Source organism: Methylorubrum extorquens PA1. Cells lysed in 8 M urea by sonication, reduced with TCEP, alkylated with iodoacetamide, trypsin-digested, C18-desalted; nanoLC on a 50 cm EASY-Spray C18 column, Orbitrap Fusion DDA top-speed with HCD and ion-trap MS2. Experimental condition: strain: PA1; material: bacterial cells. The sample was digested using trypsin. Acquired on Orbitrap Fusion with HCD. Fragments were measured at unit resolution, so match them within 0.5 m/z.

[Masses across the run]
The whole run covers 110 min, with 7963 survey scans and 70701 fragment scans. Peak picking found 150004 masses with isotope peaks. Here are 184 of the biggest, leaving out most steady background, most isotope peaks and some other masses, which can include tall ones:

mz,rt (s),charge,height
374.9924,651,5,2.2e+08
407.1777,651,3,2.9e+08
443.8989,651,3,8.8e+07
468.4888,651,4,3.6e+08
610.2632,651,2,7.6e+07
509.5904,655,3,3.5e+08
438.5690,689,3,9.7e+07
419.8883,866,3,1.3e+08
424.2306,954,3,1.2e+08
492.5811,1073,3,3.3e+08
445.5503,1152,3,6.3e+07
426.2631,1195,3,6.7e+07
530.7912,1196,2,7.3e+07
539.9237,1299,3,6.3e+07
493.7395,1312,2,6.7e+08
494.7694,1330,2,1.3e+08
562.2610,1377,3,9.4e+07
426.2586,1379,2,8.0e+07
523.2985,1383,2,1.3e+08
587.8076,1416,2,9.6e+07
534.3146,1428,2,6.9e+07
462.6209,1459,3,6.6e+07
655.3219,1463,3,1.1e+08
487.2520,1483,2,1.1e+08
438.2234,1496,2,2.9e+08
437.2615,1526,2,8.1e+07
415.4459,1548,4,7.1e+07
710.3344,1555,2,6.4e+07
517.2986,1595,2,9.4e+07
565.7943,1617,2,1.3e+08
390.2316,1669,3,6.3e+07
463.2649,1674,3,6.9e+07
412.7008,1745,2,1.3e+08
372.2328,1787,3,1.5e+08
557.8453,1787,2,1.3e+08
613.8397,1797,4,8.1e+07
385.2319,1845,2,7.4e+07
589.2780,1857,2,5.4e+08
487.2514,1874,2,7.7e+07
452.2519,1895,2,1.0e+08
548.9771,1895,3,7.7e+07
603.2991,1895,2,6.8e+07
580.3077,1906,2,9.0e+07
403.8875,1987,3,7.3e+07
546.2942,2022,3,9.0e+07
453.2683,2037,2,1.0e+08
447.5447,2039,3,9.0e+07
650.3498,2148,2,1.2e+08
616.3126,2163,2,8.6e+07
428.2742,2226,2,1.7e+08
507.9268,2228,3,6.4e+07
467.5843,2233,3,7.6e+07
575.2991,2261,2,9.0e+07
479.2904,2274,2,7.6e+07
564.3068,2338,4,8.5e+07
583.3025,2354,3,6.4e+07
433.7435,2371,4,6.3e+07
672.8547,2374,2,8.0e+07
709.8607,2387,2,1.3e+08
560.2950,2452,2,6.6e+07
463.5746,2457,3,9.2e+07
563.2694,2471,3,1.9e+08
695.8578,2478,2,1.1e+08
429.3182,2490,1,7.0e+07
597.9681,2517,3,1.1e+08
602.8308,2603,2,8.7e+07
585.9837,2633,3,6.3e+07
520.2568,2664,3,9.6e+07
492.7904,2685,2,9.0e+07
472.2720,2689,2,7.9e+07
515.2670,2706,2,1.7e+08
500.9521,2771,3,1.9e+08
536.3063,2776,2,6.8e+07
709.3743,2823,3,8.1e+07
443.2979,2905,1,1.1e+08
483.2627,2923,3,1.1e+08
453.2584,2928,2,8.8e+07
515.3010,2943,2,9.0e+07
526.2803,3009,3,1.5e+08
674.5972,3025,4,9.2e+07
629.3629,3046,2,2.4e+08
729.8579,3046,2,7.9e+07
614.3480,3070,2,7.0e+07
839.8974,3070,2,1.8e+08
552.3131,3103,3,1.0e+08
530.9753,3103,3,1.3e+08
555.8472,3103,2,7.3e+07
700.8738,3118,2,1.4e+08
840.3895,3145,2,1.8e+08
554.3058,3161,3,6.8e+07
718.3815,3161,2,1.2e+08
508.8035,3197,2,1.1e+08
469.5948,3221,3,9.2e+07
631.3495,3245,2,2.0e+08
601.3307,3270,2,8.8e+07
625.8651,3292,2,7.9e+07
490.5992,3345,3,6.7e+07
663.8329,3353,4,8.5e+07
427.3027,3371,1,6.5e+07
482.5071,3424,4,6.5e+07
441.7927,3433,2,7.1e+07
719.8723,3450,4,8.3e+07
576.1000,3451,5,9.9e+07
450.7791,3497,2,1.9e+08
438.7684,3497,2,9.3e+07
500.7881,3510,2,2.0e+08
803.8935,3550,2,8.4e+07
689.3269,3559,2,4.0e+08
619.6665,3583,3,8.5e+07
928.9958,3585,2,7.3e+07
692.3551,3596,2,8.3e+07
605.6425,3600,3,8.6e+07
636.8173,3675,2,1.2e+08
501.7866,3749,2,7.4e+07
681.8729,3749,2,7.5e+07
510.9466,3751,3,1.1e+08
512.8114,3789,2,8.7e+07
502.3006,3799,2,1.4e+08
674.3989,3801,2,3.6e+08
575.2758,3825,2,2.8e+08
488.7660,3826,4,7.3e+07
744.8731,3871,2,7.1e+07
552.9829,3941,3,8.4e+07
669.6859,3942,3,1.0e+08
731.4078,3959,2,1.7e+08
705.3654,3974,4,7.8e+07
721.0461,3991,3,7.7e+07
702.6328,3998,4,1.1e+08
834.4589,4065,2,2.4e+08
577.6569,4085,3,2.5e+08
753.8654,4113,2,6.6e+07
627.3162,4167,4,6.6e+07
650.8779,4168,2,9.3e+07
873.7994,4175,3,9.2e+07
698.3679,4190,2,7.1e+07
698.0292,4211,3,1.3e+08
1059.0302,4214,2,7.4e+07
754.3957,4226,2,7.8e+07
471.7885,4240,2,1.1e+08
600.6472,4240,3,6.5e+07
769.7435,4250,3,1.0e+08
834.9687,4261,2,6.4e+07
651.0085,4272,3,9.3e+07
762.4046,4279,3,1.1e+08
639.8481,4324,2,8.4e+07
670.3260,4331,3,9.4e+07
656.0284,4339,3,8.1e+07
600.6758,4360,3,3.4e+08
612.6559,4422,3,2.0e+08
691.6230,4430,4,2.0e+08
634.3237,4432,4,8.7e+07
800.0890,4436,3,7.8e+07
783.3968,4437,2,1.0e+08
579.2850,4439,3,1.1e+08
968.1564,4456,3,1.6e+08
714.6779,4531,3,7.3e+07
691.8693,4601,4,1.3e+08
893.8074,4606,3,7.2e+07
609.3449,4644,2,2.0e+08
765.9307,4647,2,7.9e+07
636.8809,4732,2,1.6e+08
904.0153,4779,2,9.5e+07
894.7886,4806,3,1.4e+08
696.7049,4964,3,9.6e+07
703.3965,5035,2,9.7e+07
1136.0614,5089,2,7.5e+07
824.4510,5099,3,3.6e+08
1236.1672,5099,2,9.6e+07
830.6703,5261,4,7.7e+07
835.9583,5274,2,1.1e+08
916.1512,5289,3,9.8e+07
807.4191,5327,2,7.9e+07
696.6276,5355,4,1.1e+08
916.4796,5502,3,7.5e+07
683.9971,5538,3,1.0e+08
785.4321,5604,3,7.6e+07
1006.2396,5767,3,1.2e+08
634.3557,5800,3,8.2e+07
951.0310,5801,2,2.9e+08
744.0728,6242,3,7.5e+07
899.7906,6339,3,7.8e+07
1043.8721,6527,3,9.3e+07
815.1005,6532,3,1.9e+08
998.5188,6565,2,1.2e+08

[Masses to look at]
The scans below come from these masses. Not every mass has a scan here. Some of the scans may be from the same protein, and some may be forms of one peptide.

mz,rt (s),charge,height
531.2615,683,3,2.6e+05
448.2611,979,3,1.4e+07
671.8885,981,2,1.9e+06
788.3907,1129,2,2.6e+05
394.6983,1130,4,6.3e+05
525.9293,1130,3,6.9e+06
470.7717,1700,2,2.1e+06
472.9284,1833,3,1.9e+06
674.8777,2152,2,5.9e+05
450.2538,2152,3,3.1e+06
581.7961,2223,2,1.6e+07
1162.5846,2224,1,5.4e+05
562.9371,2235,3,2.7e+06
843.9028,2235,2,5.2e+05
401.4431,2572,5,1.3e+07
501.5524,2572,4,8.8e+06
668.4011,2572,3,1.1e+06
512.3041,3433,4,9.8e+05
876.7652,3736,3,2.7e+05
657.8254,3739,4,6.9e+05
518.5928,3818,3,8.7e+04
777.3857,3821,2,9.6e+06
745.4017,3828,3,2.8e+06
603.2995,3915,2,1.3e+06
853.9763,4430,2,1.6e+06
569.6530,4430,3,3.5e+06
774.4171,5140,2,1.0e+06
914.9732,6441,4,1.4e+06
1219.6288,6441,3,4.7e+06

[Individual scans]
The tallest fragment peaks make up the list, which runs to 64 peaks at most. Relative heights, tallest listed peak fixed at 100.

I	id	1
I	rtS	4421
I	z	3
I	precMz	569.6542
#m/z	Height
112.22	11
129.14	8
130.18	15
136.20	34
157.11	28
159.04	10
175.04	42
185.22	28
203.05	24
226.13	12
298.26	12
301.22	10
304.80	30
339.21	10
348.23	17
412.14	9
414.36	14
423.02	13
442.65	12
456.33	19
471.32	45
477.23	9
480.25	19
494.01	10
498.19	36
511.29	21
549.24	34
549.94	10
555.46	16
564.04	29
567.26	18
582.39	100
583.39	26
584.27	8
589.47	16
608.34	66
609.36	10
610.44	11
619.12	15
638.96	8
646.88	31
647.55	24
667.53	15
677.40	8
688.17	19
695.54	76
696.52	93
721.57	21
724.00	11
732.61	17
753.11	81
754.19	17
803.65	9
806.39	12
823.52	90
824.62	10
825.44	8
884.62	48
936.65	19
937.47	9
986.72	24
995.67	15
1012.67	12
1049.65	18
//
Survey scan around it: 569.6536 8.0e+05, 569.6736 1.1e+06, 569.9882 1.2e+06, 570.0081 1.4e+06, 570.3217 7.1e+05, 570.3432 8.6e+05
Potential peptides:
- TTLVDKLLQQSGTFR | secure
Source protein: Large ribosomal subunit assembly factor BipA (typA, A0A1S1P7R4, Methylorubrum extorquens)
Peak assignments: 480.25 = y4, 567.26 = y5, 695.54 = y6, 348.23 = y6++, 823.52 = y7, 412.14 = y7++, 936.65 = y8, 1049.65 = y9, 589.47 = y10++, 646.88 = y11++, 696.52 = y12++, 753.11 = y13++, 803.65 = y14++, 203.05 = b2, 884.62 = b8, 1012.67 = b9, 157.11 = y1-H2O, 677.40 = y6-H2O, 185.22 = b2-H2O, 298.26 = b3-H2O, 175.04 = y1 or a2, 564.04 = precursor-H2O+++, 824.62 = y7 isotope, 937.47 = y8 isotope

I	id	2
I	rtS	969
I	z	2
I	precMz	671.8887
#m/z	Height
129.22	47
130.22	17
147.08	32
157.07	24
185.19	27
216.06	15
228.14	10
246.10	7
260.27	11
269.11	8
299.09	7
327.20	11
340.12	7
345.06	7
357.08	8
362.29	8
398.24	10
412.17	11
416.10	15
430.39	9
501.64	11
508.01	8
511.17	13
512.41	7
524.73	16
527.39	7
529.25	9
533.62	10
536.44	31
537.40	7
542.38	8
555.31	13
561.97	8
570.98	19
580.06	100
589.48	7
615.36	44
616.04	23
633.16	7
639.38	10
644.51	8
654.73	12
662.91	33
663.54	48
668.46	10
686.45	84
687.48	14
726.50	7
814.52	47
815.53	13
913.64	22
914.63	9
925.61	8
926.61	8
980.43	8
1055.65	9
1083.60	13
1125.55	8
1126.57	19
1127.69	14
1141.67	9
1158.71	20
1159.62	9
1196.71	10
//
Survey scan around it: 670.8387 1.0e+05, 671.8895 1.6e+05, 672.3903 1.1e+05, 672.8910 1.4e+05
Potential peptides:
- IASGTVKPNQSIK | secure
Source protein: Large ribosomal subunit assembly factor BipA (typA, A0A1S1P7R4, Methylorubrum extorquens)
Peak assignments: 147.08 = y1, 260.27 = y2, 589.48 = y5, 686.45 = y6, 814.52 = y7, 913.64 = y8, 508.01 = y9++, 536.44 = y10++, 1158.71 = y11, 580.06 = y11++, 615.36 = y12++, 185.19 = b2, 430.39 = b5, 529.25 = b6, 1083.60 = b11, 542.38 = b11++, 1196.71 = b12, 129.22 = y1-H2O, 668.46 = y6-H2O, 527.39 = y10-H2O++, 1141.67 = y11-NH3, 639.38 = b7-H2O, 726.50 = a8, 1055.65 = a11, 662.91 = precursor-H2O++, 687.48 = y6 isotope, 815.53 = y7 isotope, 914.63 = y8 isotope, 1159.62 = y11 isotope

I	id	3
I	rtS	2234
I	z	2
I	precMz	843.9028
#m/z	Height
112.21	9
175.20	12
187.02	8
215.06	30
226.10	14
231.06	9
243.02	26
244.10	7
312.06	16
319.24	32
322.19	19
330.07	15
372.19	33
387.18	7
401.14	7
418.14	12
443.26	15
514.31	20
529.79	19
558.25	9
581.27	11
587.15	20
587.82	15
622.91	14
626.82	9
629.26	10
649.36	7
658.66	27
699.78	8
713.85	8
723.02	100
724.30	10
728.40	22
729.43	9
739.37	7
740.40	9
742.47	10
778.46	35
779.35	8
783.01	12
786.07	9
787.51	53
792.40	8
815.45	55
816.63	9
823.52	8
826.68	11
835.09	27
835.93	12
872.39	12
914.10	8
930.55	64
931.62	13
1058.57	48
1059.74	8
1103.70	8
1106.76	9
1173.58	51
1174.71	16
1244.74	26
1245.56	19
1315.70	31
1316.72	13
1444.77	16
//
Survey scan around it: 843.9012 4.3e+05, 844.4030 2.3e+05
Potential peptides:
- IEEAADKDSFYVSGR | secure
Source protein: Large ribosomal subunit assembly factor BipA (typA, A0A1S1P7R4, Methylorubrum extorquens)
Peak assignments: 175.20 = y1, 319.24 = y3, 418.14 = y4, 581.27 = y5, 728.40 = y6, 815.45 = y7, 930.55 = y8, 1058.57 = y9, 529.79 = y9++, 1173.58 = y10, 1244.74 = y11, 622.91 = y11++, 1315.70 = y12, 658.66 = y12++, 1444.77 = y13, 723.02 = y13++, 787.51 = y14++, 372.19 = b3, 443.26 = b4, 514.31 = b5, 629.26 = b6, 872.39 = b8, 401.14 = y4-NH3, 649.36 = y12-H2O++, 713.85 = y13-H2O++, 778.46 = y14-H2O++, 739.37 = b7-H2O, 740.40 = b7-NH3, 215.06 = a2, 835.09 = precursor-H2O++, 729.43 = y6 isotope, 816.63 = y7 isotope, 931.62 = y8 isotope, 1059.74 = y9 isotope, 1174.71 = y10 isotope, 1245.56 = y11 isotope, 1316.72 = y12 isotope

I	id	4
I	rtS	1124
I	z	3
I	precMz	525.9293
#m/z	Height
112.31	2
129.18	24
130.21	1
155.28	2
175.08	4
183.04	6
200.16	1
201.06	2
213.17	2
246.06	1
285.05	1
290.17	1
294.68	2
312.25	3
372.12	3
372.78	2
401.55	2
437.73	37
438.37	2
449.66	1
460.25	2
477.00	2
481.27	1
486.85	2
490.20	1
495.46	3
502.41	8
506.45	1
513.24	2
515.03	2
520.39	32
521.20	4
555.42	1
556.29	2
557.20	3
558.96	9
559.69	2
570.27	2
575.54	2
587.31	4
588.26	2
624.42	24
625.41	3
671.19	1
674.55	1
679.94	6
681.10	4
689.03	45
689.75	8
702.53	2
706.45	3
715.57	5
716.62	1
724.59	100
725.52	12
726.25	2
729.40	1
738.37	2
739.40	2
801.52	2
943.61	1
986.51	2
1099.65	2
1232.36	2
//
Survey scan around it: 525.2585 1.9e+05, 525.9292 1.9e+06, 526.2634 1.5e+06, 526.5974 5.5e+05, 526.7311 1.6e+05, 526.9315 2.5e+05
Potential peptides:
- KAEMIEMRPSGGNR | secure
Source protein: Large ribosomal subunit assembly factor BipA (typA, A0A1S1P7R4, Methylorubrum extorquens)
Peak assignments: 175.08 = y1, 372.12 = y7++, 437.73 = y8++, 502.41 = y9++, 558.96 = y10++, 624.42 = y11++, 689.03 = y12++, 724.59 = y13++, 495.46 = b8++, 986.51 = y9-NH3, 679.94 = y12-H2O++, 715.57 = y13-H2O++, 183.04 = b2-NH3, 312.25 = b3-NH3, 556.29 = b5-NH3

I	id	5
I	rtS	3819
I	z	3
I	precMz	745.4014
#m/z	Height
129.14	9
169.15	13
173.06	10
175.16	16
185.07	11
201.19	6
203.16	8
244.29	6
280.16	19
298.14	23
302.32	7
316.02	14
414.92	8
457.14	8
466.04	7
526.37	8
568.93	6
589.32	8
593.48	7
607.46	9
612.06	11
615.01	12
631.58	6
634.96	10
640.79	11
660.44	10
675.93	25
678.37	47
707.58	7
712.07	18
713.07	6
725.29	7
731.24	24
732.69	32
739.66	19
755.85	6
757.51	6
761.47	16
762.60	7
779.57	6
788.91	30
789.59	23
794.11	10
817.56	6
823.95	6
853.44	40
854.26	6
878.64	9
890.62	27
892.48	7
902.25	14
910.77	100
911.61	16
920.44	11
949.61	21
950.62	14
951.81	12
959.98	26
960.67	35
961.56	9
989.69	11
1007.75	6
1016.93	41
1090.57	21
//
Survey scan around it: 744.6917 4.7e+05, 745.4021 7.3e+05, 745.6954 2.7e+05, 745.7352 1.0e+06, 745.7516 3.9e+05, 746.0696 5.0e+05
Against scan 1, this peptide measures about 527.24 Da heavier. The peaks in common include that scan's b2. Shifted by that mass, divided by the ion's charge: scan 1's y6++ to 612.06 (y10++ here), y7++ to 675.93 (y11++ here), y10++ to 853.44 (y14++ here), y11++ to 910.77 (y15++ here), y12++ to 959.98 (y16++ here).
Potential peptides:
- TTLVDKLLQQSGTFRENQR | secure
Source protein: Large ribosomal subunit assembly factor BipA (typA, A0A1S1P7R4, Methylorubrum extorquens)
Peak assignments: 175.16 = y1, 612.06 = y10++, 675.93 = y11++, 732.69 = y12++, 788.91 = y13++, 526.37 = y13+++, 853.44 = y14++, 910.77 = y15++, 607.46 = y15+++, 959.98 = y16++, 1016.93 = y17++, 678.37 = y17+++, 712.07 = y18+++, 203.16 = b2, 185.07 = b2-H2O, 298.14 = b3-H2O, 739.66 = precursor-H2O+++

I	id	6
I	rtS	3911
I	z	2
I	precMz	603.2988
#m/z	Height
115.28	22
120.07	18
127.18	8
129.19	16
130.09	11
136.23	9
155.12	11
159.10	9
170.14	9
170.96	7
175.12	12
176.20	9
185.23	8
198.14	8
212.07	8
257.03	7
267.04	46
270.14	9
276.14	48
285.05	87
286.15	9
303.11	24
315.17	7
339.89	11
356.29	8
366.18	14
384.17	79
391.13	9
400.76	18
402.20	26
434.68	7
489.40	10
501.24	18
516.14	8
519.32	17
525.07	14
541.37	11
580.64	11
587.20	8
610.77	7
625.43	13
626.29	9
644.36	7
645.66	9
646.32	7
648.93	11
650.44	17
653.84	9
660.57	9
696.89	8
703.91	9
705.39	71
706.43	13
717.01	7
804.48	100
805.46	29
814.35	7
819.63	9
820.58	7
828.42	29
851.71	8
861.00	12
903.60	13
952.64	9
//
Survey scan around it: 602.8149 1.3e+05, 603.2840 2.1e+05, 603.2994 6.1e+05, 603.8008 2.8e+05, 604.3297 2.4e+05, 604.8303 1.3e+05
Potential peptides:
- [Carbamyl]-ATSVVWQDTR | probable
Source protein: Large ribosomal subunit assembly factor BipA (typA, A0A1S1P7R4, Methylorubrum extorquens)
Peak assignments: 175.12 = y1, 276.14 = y2, 391.13 = y3, 519.32 = y4, 705.39 = y5, 804.48 = y6, 903.60 = y7, 303.11 = b3, 402.20 = b4, 198.14 = b2-H2O, 285.05 = b3-H2O, 384.17 = b4-H2O, 501.24 = b5 or y4-H2O, 159.10 = immonium W, 706.43 = y5 isotope, 805.46 = y6 isotope

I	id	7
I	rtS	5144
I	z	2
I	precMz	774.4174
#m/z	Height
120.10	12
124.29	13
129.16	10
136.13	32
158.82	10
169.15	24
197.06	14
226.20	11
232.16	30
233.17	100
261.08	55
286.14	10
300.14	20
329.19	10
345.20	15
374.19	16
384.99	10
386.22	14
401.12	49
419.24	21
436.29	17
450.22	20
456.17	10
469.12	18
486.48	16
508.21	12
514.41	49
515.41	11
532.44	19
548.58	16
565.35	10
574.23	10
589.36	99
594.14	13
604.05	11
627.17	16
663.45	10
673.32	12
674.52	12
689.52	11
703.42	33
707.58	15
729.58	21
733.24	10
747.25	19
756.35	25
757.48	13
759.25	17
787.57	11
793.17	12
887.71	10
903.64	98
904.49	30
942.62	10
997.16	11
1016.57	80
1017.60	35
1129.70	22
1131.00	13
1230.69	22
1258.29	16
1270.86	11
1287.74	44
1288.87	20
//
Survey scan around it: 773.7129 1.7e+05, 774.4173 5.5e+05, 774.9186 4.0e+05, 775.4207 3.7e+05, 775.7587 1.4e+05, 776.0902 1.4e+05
Potential peptides:
- M[Oxidation]LGTLLEANPFLGR | secure
Source protein: Large ribosomal subunit assembly factor BipA (typA, A0A1S1P7R4, Methylorubrum extorquens)
Peak assignments: 232.16 = y2, 345.20 = y3, 589.36 = y5, 703.42 = y6, 903.64 = y8, 1016.57 = y9, 1129.70 = y10, 565.35 = y10++, 1230.69 = y11, 1287.74 = y12, 261.08 = b2, 419.24 = b4, 532.44 = b5, 300.14 = b3-H2O, 401.12 = b4-H2O, 514.41 = b5-H2O, 233.17 = a2, 515.41 = b5-H2O isotope, 904.49 = y8 isotope, 1017.60 = y9 isotope, 1288.87 = y12 isotope

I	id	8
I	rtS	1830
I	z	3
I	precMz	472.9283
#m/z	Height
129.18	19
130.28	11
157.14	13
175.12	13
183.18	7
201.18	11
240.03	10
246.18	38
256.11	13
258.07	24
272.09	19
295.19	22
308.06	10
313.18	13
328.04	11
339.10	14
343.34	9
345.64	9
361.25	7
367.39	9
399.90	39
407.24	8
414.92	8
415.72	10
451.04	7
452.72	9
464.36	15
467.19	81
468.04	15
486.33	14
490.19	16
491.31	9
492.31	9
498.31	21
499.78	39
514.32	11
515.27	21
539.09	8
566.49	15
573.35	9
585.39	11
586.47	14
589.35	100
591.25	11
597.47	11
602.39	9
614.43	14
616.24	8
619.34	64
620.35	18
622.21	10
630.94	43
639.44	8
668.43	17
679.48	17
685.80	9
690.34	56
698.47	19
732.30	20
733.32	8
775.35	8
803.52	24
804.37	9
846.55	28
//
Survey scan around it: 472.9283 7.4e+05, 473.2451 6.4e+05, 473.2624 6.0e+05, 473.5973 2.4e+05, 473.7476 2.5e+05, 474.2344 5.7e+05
Potential peptides:
- REGFEIAVSRPR | secure
Source protein: Large ribosomal subunit assembly factor BipA (typA, A0A1S1P7R4, Methylorubrum extorquens)
Peak assignments: 175.12 = y1, 272.09 = y2, 515.27 = y4, 614.43 = y5, 343.34 = y6++, 399.90 = y7++, 464.36 = y8++, 566.49 = y10++, 630.94 = y11++, 490.19 = b4, 619.34 = b5, 732.30 = b6, 573.35 = b10++, 486.33 = b9-H2O++, 591.25 = a5, 775.35 = a7, 258.07 = a2 or y4++, 467.19 = precursor-H2O+++, 620.35 = b5 isotope, 733.32 = b6 isotope

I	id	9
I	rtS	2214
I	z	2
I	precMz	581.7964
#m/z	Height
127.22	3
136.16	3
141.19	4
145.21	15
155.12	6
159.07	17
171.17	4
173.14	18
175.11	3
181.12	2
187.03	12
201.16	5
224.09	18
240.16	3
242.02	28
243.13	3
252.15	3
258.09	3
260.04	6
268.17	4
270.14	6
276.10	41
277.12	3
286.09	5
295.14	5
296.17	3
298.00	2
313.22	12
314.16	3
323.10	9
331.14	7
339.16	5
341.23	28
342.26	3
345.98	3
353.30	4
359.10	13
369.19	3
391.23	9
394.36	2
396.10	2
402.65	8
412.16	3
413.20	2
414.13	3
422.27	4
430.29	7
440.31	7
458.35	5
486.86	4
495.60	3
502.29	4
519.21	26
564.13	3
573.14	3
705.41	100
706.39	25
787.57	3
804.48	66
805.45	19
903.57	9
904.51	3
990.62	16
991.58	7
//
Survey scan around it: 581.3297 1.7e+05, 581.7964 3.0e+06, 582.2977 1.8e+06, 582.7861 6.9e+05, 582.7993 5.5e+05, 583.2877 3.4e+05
Relative to scan 6, this peptide measures about 43.00 Da lighter. Shared peaks include scan 6's y1, y2, y3, y4, y5, y6 and y7. Moved by the same mass: that scan's b3 to 260.04, b4 to 359.10.
Potential peptides:
- ATSVVWQDTR | secure
Source protein: Large ribosomal subunit assembly factor BipA (typA, A0A1S1P7R4, Methylorubrum extorquens)
Peak assignments: 175.11 = y1, 276.10 = y2, 391.23 = y3, 519.21 = y4, 705.41 = y5, 804.48 = y6, 903.57 = y7, 990.62 = y8, 173.14 = b2, 260.04 = b3, 359.10 = b4, 458.35 = b5, 502.29 = y4-NH3, 155.12 = b2-H2O, 242.02 = b3-H2O, 341.23 = b4-H2O, 440.31 = b5-H2O, 145.21 = a2, 159.07 = immonium W, 706.39 = y5 isotope, 805.45 = y6 isotope, 904.51 = y7 isotope, 991.58 = y8 isotope

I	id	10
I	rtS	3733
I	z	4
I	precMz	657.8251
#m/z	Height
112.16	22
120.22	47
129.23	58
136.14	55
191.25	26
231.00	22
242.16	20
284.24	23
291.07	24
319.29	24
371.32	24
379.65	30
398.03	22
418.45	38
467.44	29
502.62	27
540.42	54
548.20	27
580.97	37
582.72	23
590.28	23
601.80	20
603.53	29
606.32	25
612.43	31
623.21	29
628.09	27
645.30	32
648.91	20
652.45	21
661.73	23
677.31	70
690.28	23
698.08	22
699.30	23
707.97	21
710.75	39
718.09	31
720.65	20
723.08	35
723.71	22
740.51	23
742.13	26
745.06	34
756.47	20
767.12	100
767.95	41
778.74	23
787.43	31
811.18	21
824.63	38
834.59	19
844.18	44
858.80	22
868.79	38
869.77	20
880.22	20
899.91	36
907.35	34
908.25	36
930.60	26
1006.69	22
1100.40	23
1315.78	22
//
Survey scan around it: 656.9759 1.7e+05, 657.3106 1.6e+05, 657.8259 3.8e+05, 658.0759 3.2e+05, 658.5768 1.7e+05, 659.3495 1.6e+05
Compared with scan 3, the neutral mass is about 941.48 Da heavier. The peaks in common include that scan's y3, y4, y8, y12, y13++ and y14++.
Potential peptides:
- EAEGNVTLKIEEAADKDSFYVSGR | secure
Source protein: Large ribosomal subunit assembly factor BipA (typA, A0A1S1P7R4, Methylorubrum extorquens)
Peak assignments: 319.29 = y3, 418.45 = y4, 291.07 = y5++, 930.60 = y8, 1315.78 = y12, 723.08 = y13++, 787.43 = y14++, 844.18 = y15++, 908.25 = y16++, 677.31 = y18+++, 767.12 = y21+++, 907.35 = b17++, 120.22 = immonium F, 136.14 = immonium Y

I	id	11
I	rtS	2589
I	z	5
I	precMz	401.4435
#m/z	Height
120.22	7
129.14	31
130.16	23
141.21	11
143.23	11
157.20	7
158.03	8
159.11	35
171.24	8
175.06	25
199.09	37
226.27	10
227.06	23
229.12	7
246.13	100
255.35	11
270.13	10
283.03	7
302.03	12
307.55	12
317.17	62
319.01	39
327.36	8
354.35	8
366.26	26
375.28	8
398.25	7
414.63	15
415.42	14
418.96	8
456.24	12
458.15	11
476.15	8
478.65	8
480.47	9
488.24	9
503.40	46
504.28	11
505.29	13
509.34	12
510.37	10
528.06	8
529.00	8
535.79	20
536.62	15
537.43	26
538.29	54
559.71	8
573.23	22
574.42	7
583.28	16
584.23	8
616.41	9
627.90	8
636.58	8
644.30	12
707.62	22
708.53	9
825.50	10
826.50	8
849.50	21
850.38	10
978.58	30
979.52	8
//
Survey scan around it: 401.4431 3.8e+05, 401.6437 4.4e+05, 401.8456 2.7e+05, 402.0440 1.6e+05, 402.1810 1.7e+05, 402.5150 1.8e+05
Potential peptides:
- IGLRPIVAINKVDRPDAR | secure
Source protein: Large ribosomal subunit assembly factor BipA (typA, A0A1S1P7R4, Methylorubrum extorquens)
Peak assignments: 175.06 = y1, 246.13 = y2, 458.15 = y4, 535.79 = y9++, 627.90 = y11++, 418.96 = y11+++, 171.24 = b2, 537.43 = b5, 375.28 = b7++, 157.20 = y1-H2O, 158.03 = y1-NH3, 229.12 = y2-NH3, 509.34 = a5

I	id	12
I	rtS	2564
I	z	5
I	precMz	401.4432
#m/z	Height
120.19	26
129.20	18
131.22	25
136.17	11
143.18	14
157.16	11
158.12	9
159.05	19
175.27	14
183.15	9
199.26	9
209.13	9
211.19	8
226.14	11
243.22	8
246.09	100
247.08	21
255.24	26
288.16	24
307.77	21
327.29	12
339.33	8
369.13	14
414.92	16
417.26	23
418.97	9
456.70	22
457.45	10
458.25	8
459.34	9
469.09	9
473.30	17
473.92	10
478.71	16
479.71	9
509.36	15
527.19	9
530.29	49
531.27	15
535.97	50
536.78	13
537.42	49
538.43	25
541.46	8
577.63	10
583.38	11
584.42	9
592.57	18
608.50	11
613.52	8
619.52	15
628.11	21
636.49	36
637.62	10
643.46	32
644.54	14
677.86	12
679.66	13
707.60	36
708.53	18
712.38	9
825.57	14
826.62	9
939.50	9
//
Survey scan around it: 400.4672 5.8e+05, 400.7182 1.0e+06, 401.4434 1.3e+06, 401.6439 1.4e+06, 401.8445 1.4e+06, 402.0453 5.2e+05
Same precursor as scan 11 and at about the same time. Recurring here: scan 11's b5, y1, y2, y9++ and y11++.
Potential peptides:
- IGLRPIVAINKVDRPDAR | secure
Source protein: Large ribosomal subunit assembly factor BipA (typA, A0A1S1P7R4, Methylorubrum extorquens)
Peak assignments: 175.27 = y1, 246.09 = y2, 307.77 = y5++, 414.92 = y7++, 535.97 = y9++, 592.57 = y10++, 628.11 = y11++, 537.42 = b5, 712.38 = y6-NH3, 939.50 = y8-NH3

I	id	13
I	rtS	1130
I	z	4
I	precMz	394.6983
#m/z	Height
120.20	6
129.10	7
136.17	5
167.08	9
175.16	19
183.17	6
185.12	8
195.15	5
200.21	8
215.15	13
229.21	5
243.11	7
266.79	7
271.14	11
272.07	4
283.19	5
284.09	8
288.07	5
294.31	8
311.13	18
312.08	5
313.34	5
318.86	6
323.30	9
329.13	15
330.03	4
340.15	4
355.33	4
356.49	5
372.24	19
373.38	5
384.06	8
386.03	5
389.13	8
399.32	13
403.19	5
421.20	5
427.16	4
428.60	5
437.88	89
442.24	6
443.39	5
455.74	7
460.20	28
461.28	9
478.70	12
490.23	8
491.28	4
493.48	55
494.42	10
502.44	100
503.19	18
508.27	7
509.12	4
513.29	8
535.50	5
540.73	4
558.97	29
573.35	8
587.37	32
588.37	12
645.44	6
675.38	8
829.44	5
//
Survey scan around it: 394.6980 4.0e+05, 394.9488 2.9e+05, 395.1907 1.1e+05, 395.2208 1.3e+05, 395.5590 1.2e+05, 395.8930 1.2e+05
The same neutral mass as scan 4, in a different charge state and at about the same time. The peaks in common include scan 4's y1, y7++, y8++, y9++ and y10++.
Potential peptides:
- KAEMIEMRPSGGNR | secure
Source protein: Large ribosomal subunit assembly factor BipA (typA, A0A1S1P7R4, Methylorubrum extorquens)
Peak assignments: 175.16 = y1, 403.19 = y4, 490.23 = y5, 294.31 = y6++, 372.24 = y7++, 437.88 = y8++, 502.44 = y9++, 558.97 = y10++, 200.21 = b2, 460.20 = b4, 573.35 = b5, 271.14 = y2-H2O, 493.48 = y9-H2O++, 183.17 = b2-NH3, 311.13 = b3-H2O, 442.24 = b4-H2O, 329.13 = b3 or y3-NH3, 587.37 = y6 or b10++, 461.28 = b4 isotope

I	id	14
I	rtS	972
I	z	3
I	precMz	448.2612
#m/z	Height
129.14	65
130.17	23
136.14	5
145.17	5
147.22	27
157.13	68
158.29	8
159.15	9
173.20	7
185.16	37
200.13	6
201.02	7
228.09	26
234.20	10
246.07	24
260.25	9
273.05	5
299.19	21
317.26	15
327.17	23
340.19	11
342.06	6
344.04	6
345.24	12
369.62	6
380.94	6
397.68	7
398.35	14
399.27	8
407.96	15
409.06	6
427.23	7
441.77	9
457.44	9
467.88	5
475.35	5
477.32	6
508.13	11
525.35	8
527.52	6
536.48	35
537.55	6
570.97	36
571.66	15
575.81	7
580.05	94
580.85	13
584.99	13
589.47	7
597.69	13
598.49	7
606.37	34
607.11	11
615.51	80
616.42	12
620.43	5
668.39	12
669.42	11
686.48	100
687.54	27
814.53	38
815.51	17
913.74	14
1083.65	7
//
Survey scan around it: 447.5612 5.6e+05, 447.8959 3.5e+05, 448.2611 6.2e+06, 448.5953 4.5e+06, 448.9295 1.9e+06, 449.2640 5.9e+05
Same neutral mass as scan 2, at another charge and at about the same time. Recurring here: that scan's y5, y6, y7, y8, y9++, y10++, y11++ and y12++.
Potential peptides:
- IASGTVKPNQSIK | secure
Source protein: Large ribosomal subunit assembly factor BipA (typA, A0A1S1P7R4, Methylorubrum extorquens)
Peak assignments: 147.22 = y1, 260.25 = y2, 475.35 = y4, 589.47 = y5, 686.48 = y6, 344.04 = y6++, 814.53 = y7, 407.96 = y7++, 913.74 = y8, 508.13 = y9++, 536.48 = y10++, 580.05 = y11++, 615.51 = y12++, 185.16 = b2, 1083.65 = b11, 129.14 = y1-H2O, 527.52 = y10-H2O++, 570.97 = y11-H2O++, 606.37 = y12-H2O++, 157.13 = a2, 457.44 = y8++ or y4-H2O, 687.54 = y6 isotope, 815.51 = y7 isotope

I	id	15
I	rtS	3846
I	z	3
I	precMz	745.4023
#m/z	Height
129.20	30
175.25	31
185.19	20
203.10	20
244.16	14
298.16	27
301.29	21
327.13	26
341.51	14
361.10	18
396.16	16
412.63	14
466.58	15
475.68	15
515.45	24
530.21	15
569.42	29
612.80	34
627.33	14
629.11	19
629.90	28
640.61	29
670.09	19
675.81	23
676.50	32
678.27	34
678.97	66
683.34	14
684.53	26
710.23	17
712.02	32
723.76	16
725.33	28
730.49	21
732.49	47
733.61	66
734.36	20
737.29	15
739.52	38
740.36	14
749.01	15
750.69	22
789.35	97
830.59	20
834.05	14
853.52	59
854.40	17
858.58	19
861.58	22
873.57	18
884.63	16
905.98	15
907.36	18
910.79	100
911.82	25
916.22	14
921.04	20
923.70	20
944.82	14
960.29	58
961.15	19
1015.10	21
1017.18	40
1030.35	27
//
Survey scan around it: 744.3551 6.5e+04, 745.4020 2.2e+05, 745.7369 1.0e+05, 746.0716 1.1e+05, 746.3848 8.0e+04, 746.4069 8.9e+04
Same precursor as scan 5 and at about the same time. The peaks in common include scan 5's y1, y11++, y12++, y13++, y15++, y16++, y17+++ and y18+++.
Potential peptides:
- TTLVDKLLQQSGTFRENQR | secure
Source protein: Large ribosomal subunit assembly factor BipA (typA, A0A1S1P7R4, Methylorubrum extorquens)
Peak assignments: 175.25 = y1, 675.81 = y11++, 732.49 = y12++, 789.35 = y13++, 910.79 = y15++, 960.29 = y16++, 678.27 = y17+++, 712.02 = y18+++, 203.10 = b2, 530.21 = b5, 884.63 = b8, 298.16 = b3-H2O, 739.52 = precursor-H2O+++

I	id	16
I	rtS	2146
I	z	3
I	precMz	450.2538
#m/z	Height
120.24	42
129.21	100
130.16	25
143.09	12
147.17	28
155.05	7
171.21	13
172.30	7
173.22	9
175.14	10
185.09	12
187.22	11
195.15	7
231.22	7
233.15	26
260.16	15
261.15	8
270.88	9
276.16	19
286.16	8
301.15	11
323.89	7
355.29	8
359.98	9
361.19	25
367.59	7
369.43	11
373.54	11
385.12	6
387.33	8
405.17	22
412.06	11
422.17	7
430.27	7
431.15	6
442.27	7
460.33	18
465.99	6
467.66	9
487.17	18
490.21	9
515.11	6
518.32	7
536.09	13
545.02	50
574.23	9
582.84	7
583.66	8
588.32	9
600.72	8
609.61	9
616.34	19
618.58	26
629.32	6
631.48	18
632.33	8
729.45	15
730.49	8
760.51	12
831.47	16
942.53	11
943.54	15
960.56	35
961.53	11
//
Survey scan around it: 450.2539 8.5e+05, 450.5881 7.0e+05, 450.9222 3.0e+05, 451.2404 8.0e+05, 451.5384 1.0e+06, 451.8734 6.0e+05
Potential peptides:
- LFKEAEGNVTLK | secure
Source protein: Large ribosomal subunit assembly factor BipA (typA, A0A1S1P7R4, Methylorubrum extorquens)
Peak assignments: 147.17 = y1, 260.16 = y2, 361.19 = y3, 460.33 = y4, 631.48 = y6, 760.51 = y7, 831.47 = y8, 960.56 = y9, 545.02 = y10++, 618.58 = y11++, 195.15 = b3++, 518.32 = b4, 359.98 = b6++, 129.21 = y1-H2O, 442.27 = y4-H2O, 942.53 = y9-H2O, 943.54 = y9-NH3, 233.15 = a2, 120.24 = immonium F, 632.33 = y6 isotope, 961.53 = y9 isotope

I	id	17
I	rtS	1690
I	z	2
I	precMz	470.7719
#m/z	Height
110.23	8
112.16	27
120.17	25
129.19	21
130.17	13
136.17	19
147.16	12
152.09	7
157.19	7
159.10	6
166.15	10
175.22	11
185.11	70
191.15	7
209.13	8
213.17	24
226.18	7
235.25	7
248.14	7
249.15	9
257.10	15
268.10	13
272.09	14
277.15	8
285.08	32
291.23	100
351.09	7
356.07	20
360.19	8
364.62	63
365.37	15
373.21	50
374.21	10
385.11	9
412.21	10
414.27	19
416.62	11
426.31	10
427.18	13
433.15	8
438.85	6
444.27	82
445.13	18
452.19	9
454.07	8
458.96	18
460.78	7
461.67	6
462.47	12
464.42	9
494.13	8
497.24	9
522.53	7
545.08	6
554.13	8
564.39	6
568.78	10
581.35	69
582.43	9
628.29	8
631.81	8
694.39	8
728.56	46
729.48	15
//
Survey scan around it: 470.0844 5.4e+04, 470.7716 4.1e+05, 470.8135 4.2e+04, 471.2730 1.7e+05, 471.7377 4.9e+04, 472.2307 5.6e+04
Potential peptides:
- LVFHAPTR | secure
Source protein: Large ribosomal subunit assembly factor BipA (typA, A0A1S1P7R4, Methylorubrum extorquens)
Peak assignments: 175.22 = y1, 373.21 = y3, 444.27 = y4, 581.35 = y5, 291.23 = y5++, 728.56 = y6, 364.62 = y6++, 414.27 = y7++, 213.17 = b2, 360.19 = b3, 497.24 = b4, 157.19 = y1-H2O, 564.39 = y5-NH3, 185.11 = a2, 120.17 = immonium F, 374.21 = y3 isotope, 445.13 = y4 isotope, 582.43 = y5 isotope, 729.48 = y6 isotope

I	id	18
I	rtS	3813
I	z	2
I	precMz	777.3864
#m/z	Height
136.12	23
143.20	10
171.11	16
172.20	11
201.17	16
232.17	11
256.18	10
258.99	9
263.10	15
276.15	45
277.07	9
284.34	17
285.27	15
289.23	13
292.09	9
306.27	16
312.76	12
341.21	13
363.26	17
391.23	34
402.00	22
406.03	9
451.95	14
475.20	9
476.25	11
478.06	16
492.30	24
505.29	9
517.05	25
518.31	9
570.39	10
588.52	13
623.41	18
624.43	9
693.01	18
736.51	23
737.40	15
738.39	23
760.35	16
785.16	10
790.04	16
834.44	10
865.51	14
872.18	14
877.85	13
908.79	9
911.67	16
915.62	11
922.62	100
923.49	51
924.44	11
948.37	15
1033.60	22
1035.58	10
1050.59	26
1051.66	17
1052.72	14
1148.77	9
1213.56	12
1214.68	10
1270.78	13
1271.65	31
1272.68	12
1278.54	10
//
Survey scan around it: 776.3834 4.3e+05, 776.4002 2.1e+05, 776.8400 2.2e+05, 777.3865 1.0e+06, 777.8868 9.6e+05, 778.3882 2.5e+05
Potential peptides:
- GLIGYQGELMTDTR | secure
Source protein: Large ribosomal subunit assembly factor BipA (typA, A0A1S1P7R4, Methylorubrum extorquens)
Peak assignments: 276.15 = y2, 391.23 = y3, 492.30 = y4, 623.41 = y5, 736.51 = y6, 865.51 = y7, 922.62 = y8, 1050.59 = y9, 1213.56 = y10, 1270.78 = y11, 171.11 = b2, 284.34 = b3, 341.21 = b4, 1033.60 = y9-NH3, 143.20 = a2, 136.12 = immonium Y, 624.43 = y5 isotope, 923.49 = y8 isotope, 1051.66 = y9 isotope, 1214.68 = y10 isotope

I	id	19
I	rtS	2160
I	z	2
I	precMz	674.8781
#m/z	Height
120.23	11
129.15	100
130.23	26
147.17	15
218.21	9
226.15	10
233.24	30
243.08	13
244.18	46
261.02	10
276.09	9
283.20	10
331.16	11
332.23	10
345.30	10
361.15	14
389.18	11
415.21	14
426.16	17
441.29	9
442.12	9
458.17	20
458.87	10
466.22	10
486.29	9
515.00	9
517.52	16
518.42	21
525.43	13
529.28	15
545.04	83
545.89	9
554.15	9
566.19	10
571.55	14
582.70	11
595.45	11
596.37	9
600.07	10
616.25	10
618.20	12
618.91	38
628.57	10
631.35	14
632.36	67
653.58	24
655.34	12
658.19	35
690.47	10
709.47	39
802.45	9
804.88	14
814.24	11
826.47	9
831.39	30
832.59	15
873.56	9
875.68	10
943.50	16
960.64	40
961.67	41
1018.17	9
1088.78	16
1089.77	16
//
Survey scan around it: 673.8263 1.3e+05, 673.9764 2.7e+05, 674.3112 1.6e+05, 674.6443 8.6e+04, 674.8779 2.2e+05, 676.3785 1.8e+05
Same neutral mass as scan 16, at another charge and at about the same time. Shared peaks include scan 16's b4, y1, y6, y8, y9 and y10++.
Potential peptides:
- LFKEAEGNVTLK | secure
Source protein: Large ribosomal subunit assembly factor BipA (typA, A0A1S1P7R4, Methylorubrum extorquens)
Peak assignments: 147.17 = y1, 631.35 = y6, 831.39 = y8, 960.64 = y9, 1088.78 = y10, 545.04 = y10++, 389.18 = b3, 518.42 = b4, 129.15 = y1-H2O, 571.55 = b5-H2O, 233.24 = a2, 120.23 = immonium F

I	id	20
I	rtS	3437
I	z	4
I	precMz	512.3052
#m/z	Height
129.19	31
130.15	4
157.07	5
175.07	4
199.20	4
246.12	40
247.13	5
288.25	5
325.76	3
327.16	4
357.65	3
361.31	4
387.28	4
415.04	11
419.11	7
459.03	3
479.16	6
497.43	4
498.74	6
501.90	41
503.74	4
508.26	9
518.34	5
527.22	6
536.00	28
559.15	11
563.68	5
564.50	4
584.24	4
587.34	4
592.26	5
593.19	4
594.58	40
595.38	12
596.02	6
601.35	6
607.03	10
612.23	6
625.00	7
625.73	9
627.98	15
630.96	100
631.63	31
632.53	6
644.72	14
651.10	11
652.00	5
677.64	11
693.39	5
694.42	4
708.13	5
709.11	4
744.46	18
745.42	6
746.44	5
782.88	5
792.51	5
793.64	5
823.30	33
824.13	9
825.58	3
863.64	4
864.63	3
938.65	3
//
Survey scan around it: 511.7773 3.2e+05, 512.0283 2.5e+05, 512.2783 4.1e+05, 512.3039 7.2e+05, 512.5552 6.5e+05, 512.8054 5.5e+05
Relative to scan 11, the neutral mass is about 43.01 Da heavier. Recurring here: scan 11's y1, y2, y9++ and y11++.
Potential peptides:
- [Carbamyl]-IGLRPIVAINKVDRPDAR | probable
Source protein: Large ribosomal subunit assembly factor BipA (typA, A0A1S1P7R4, Methylorubrum extorquens)
Peak assignments: 175.07 = y1, 246.12 = y2, 361.31 = y3, 415.04 = y7++, 536.00 = y9++, 627.98 = y11++, 677.64 = y12++, 630.96 = y17+++, 327.16 = b3, 693.39 = b6, 792.51 = b7, 863.64 = b8, 129.19 = a1

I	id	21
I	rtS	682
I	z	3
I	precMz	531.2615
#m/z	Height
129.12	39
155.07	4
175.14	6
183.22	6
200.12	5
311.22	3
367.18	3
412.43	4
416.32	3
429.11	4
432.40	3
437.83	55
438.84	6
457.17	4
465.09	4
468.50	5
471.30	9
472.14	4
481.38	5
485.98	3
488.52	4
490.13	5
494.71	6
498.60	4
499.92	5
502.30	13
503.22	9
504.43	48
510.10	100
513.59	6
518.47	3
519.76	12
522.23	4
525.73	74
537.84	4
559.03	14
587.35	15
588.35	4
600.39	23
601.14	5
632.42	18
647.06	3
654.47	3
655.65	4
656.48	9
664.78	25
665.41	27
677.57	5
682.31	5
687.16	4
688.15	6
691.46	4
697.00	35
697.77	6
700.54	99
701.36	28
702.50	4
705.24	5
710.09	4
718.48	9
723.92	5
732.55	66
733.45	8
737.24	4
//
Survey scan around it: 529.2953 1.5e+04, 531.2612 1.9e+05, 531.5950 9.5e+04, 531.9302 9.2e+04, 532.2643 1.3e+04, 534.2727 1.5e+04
Relative to scan 4, this peptide measures about 16.00 Da heavier. Shared peaks include that scan's y1, y8++, y9++ and y10++. Shifted by that mass, divided by the ion's charge: scan 4's y11++ to 632.42, y12++ to 697.00, y13++ to 732.55.
Potential peptides:
- KAEM[Oxidation]IEMRPSGGNR | secure
Source protein: Large ribosomal subunit assembly factor BipA (typA, A0A1S1P7R4, Methylorubrum extorquens)
Peak assignments: 175.14 = y1, 587.35 = y6, 437.83 = y8++, 502.30 = y9++, 559.03 = y10++, 632.42 = y11++, 697.00 = y12++, 732.55 = y13++, 200.12 = b2, 718.48 = b6, 311.22 = b3-H2O, 525.73 = precursor-H2O+++, 588.35 = y6 isotope

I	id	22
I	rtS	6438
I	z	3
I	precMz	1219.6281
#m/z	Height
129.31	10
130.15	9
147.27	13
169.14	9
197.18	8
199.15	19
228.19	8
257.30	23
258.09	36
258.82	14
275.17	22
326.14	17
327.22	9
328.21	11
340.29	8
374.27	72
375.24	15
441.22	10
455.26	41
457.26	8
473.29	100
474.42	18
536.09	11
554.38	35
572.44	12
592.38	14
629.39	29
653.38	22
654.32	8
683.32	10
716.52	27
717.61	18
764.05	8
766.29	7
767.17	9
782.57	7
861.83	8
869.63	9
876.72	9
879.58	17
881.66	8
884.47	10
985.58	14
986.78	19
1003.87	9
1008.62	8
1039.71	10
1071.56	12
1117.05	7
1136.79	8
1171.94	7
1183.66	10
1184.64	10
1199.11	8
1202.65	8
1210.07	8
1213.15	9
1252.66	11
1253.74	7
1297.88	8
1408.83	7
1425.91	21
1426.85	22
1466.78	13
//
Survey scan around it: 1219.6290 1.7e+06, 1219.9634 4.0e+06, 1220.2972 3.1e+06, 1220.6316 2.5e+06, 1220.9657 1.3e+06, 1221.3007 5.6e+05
Potential peptides:
- VVLEKDEAGEILEPVEEVVIDVDEEYSGVVVQK | secure
Source protein: Large ribosomal subunit assembly factor BipA (typA, A0A1S1P7R4, Methylorubrum extorquens)
Peak assignments: 147.27 = y1, 275.17 = y2, 374.27 = y3, 473.29 = y4, 572.44 = y5, 629.39 = y6, 716.52 = y7, 879.58 = y8, 1008.62 = y9, 1252.66 = y11, 1466.78 = y13, 1117.05 = y20++, 199.15 = b2, 441.22 = b4, 884.47 = b8, 536.09 = b10++, 1183.66 = b11, 592.38 = b11++, 1425.91 = b13, 1039.71 = b19++, 257.30 = y2-H2O, 258.09 = y2-NH3, 455.26 = y4-H2O, 554.38 = y5-H2O, 1408.83 = b13-NH3, 375.24 = y3 isotope, 474.42 = y4 isotope, 1253.74 = y11 isotope, 1426.85 = b13 isotope

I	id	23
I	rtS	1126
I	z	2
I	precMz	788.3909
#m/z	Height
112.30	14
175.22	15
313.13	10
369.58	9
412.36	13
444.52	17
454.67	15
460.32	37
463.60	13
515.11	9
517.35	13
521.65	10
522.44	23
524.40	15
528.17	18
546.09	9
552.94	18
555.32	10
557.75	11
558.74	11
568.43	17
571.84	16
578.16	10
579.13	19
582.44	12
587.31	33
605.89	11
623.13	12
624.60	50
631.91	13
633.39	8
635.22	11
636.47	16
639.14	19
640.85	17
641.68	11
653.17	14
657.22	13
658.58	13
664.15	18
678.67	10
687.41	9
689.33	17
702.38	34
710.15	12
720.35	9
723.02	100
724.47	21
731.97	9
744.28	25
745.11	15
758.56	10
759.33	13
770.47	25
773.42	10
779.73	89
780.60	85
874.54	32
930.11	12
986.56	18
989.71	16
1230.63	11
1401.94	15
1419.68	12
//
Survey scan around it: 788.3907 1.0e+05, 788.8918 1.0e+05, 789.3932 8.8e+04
Same neutral mass as scan 4, in a different charge state and at about the same time. Shared peaks include scan 4's y1, y11++ and y13++.
Potential peptides:
- KAEMIEMRPSGGNR | secure
Source protein: Large ribosomal subunit assembly factor BipA (typA, A0A1S1P7R4, Methylorubrum extorquens)
Peak assignments: 175.22 = y1, 587.31 = y6, 874.54 = y8, 624.60 = y11++, 724.47 = y13++, 460.32 = b4, 702.38 = b6, 989.71 = b8, 1230.63 = b11, 986.56 = y9-NH3, 555.32 = b5-H2O, 779.73 = precursor-H2O++

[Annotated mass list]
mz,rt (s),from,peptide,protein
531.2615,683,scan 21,KAEM[Oxidation]IEMRPSGGNR,typA
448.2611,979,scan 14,IASGTVKPNQSIK,typA
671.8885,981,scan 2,IASGTVKPNQSIK,typA
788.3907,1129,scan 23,KAEMIEMRPSGGNR,typA
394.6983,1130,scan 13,KAEMIEMRPSGGNR,typA
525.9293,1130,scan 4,KAEMIEMRPSGGNR,typA
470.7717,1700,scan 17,LVFHAPTR,typA
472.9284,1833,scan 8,REGFEIAVSRPR,typA
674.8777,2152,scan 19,LFKEAEGNVTLK,typA
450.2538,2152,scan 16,LFKEAEGNVTLK,typA
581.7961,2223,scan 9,ATSVVWQDTR,typA
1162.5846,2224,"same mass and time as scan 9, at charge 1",ATSVVWQDTR,typA
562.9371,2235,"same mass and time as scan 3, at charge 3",IEEAADKDSFYVSGR,typA
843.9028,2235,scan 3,IEEAADKDSFYVSGR,typA
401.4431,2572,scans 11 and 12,IGLRPIVAINKVDRPDAR,typA
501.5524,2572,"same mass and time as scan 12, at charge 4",IGLRPIVAINKVDRPDAR,typA
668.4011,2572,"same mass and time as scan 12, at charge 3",IGLRPIVAINKVDRPDAR,typA
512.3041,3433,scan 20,[Carbamyl]-IGLRPIVAINKVDRPDAR,typA
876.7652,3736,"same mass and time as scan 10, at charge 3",EAEGNVTLKIEEAADKDSFYVSGR,typA
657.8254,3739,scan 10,EAEGNVTLKIEEAADKDSFYVSGR,typA
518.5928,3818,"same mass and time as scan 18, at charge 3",GLIGYQGELMTDTR,typA
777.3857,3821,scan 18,GLIGYQGELMTDTR,typA
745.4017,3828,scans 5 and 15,TTLVDKLLQQSGTFRENQR,typA
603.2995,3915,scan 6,[Carbamyl]-ATSVVWQDTR,typA
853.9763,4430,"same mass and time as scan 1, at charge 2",TTLVDKLLQQSGTFR,typA
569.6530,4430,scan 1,TTLVDKLLQQSGTFR,typA
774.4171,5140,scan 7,M[Oxidation]LGTLLEANPFLGR,typA
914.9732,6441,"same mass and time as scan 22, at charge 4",VVLEKDEAGEILEPVEEVVIDVDEEYSGVVVQK,typA
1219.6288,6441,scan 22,VVLEKDEAGEILEPVEEVVIDVDEEYSGVVVQK,typA

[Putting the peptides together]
- Scans 1, 2, 3, 4, 5, 6, 7, 8, 9, 10, 11, 12, 13, 14, 15, 16, 17, 18, 19, 20, 21, 22 and 23: 14 peptides of Large ribosomal subunit assembly factor BipA (typA, A0A1S1P7R4, Methylorubrum extorquens). These scans cover residues 17-35, 58-67, 117-134, 205-218, 224-236, 334-360, 374-418, 423-436 and 439-460 of its 608 residues.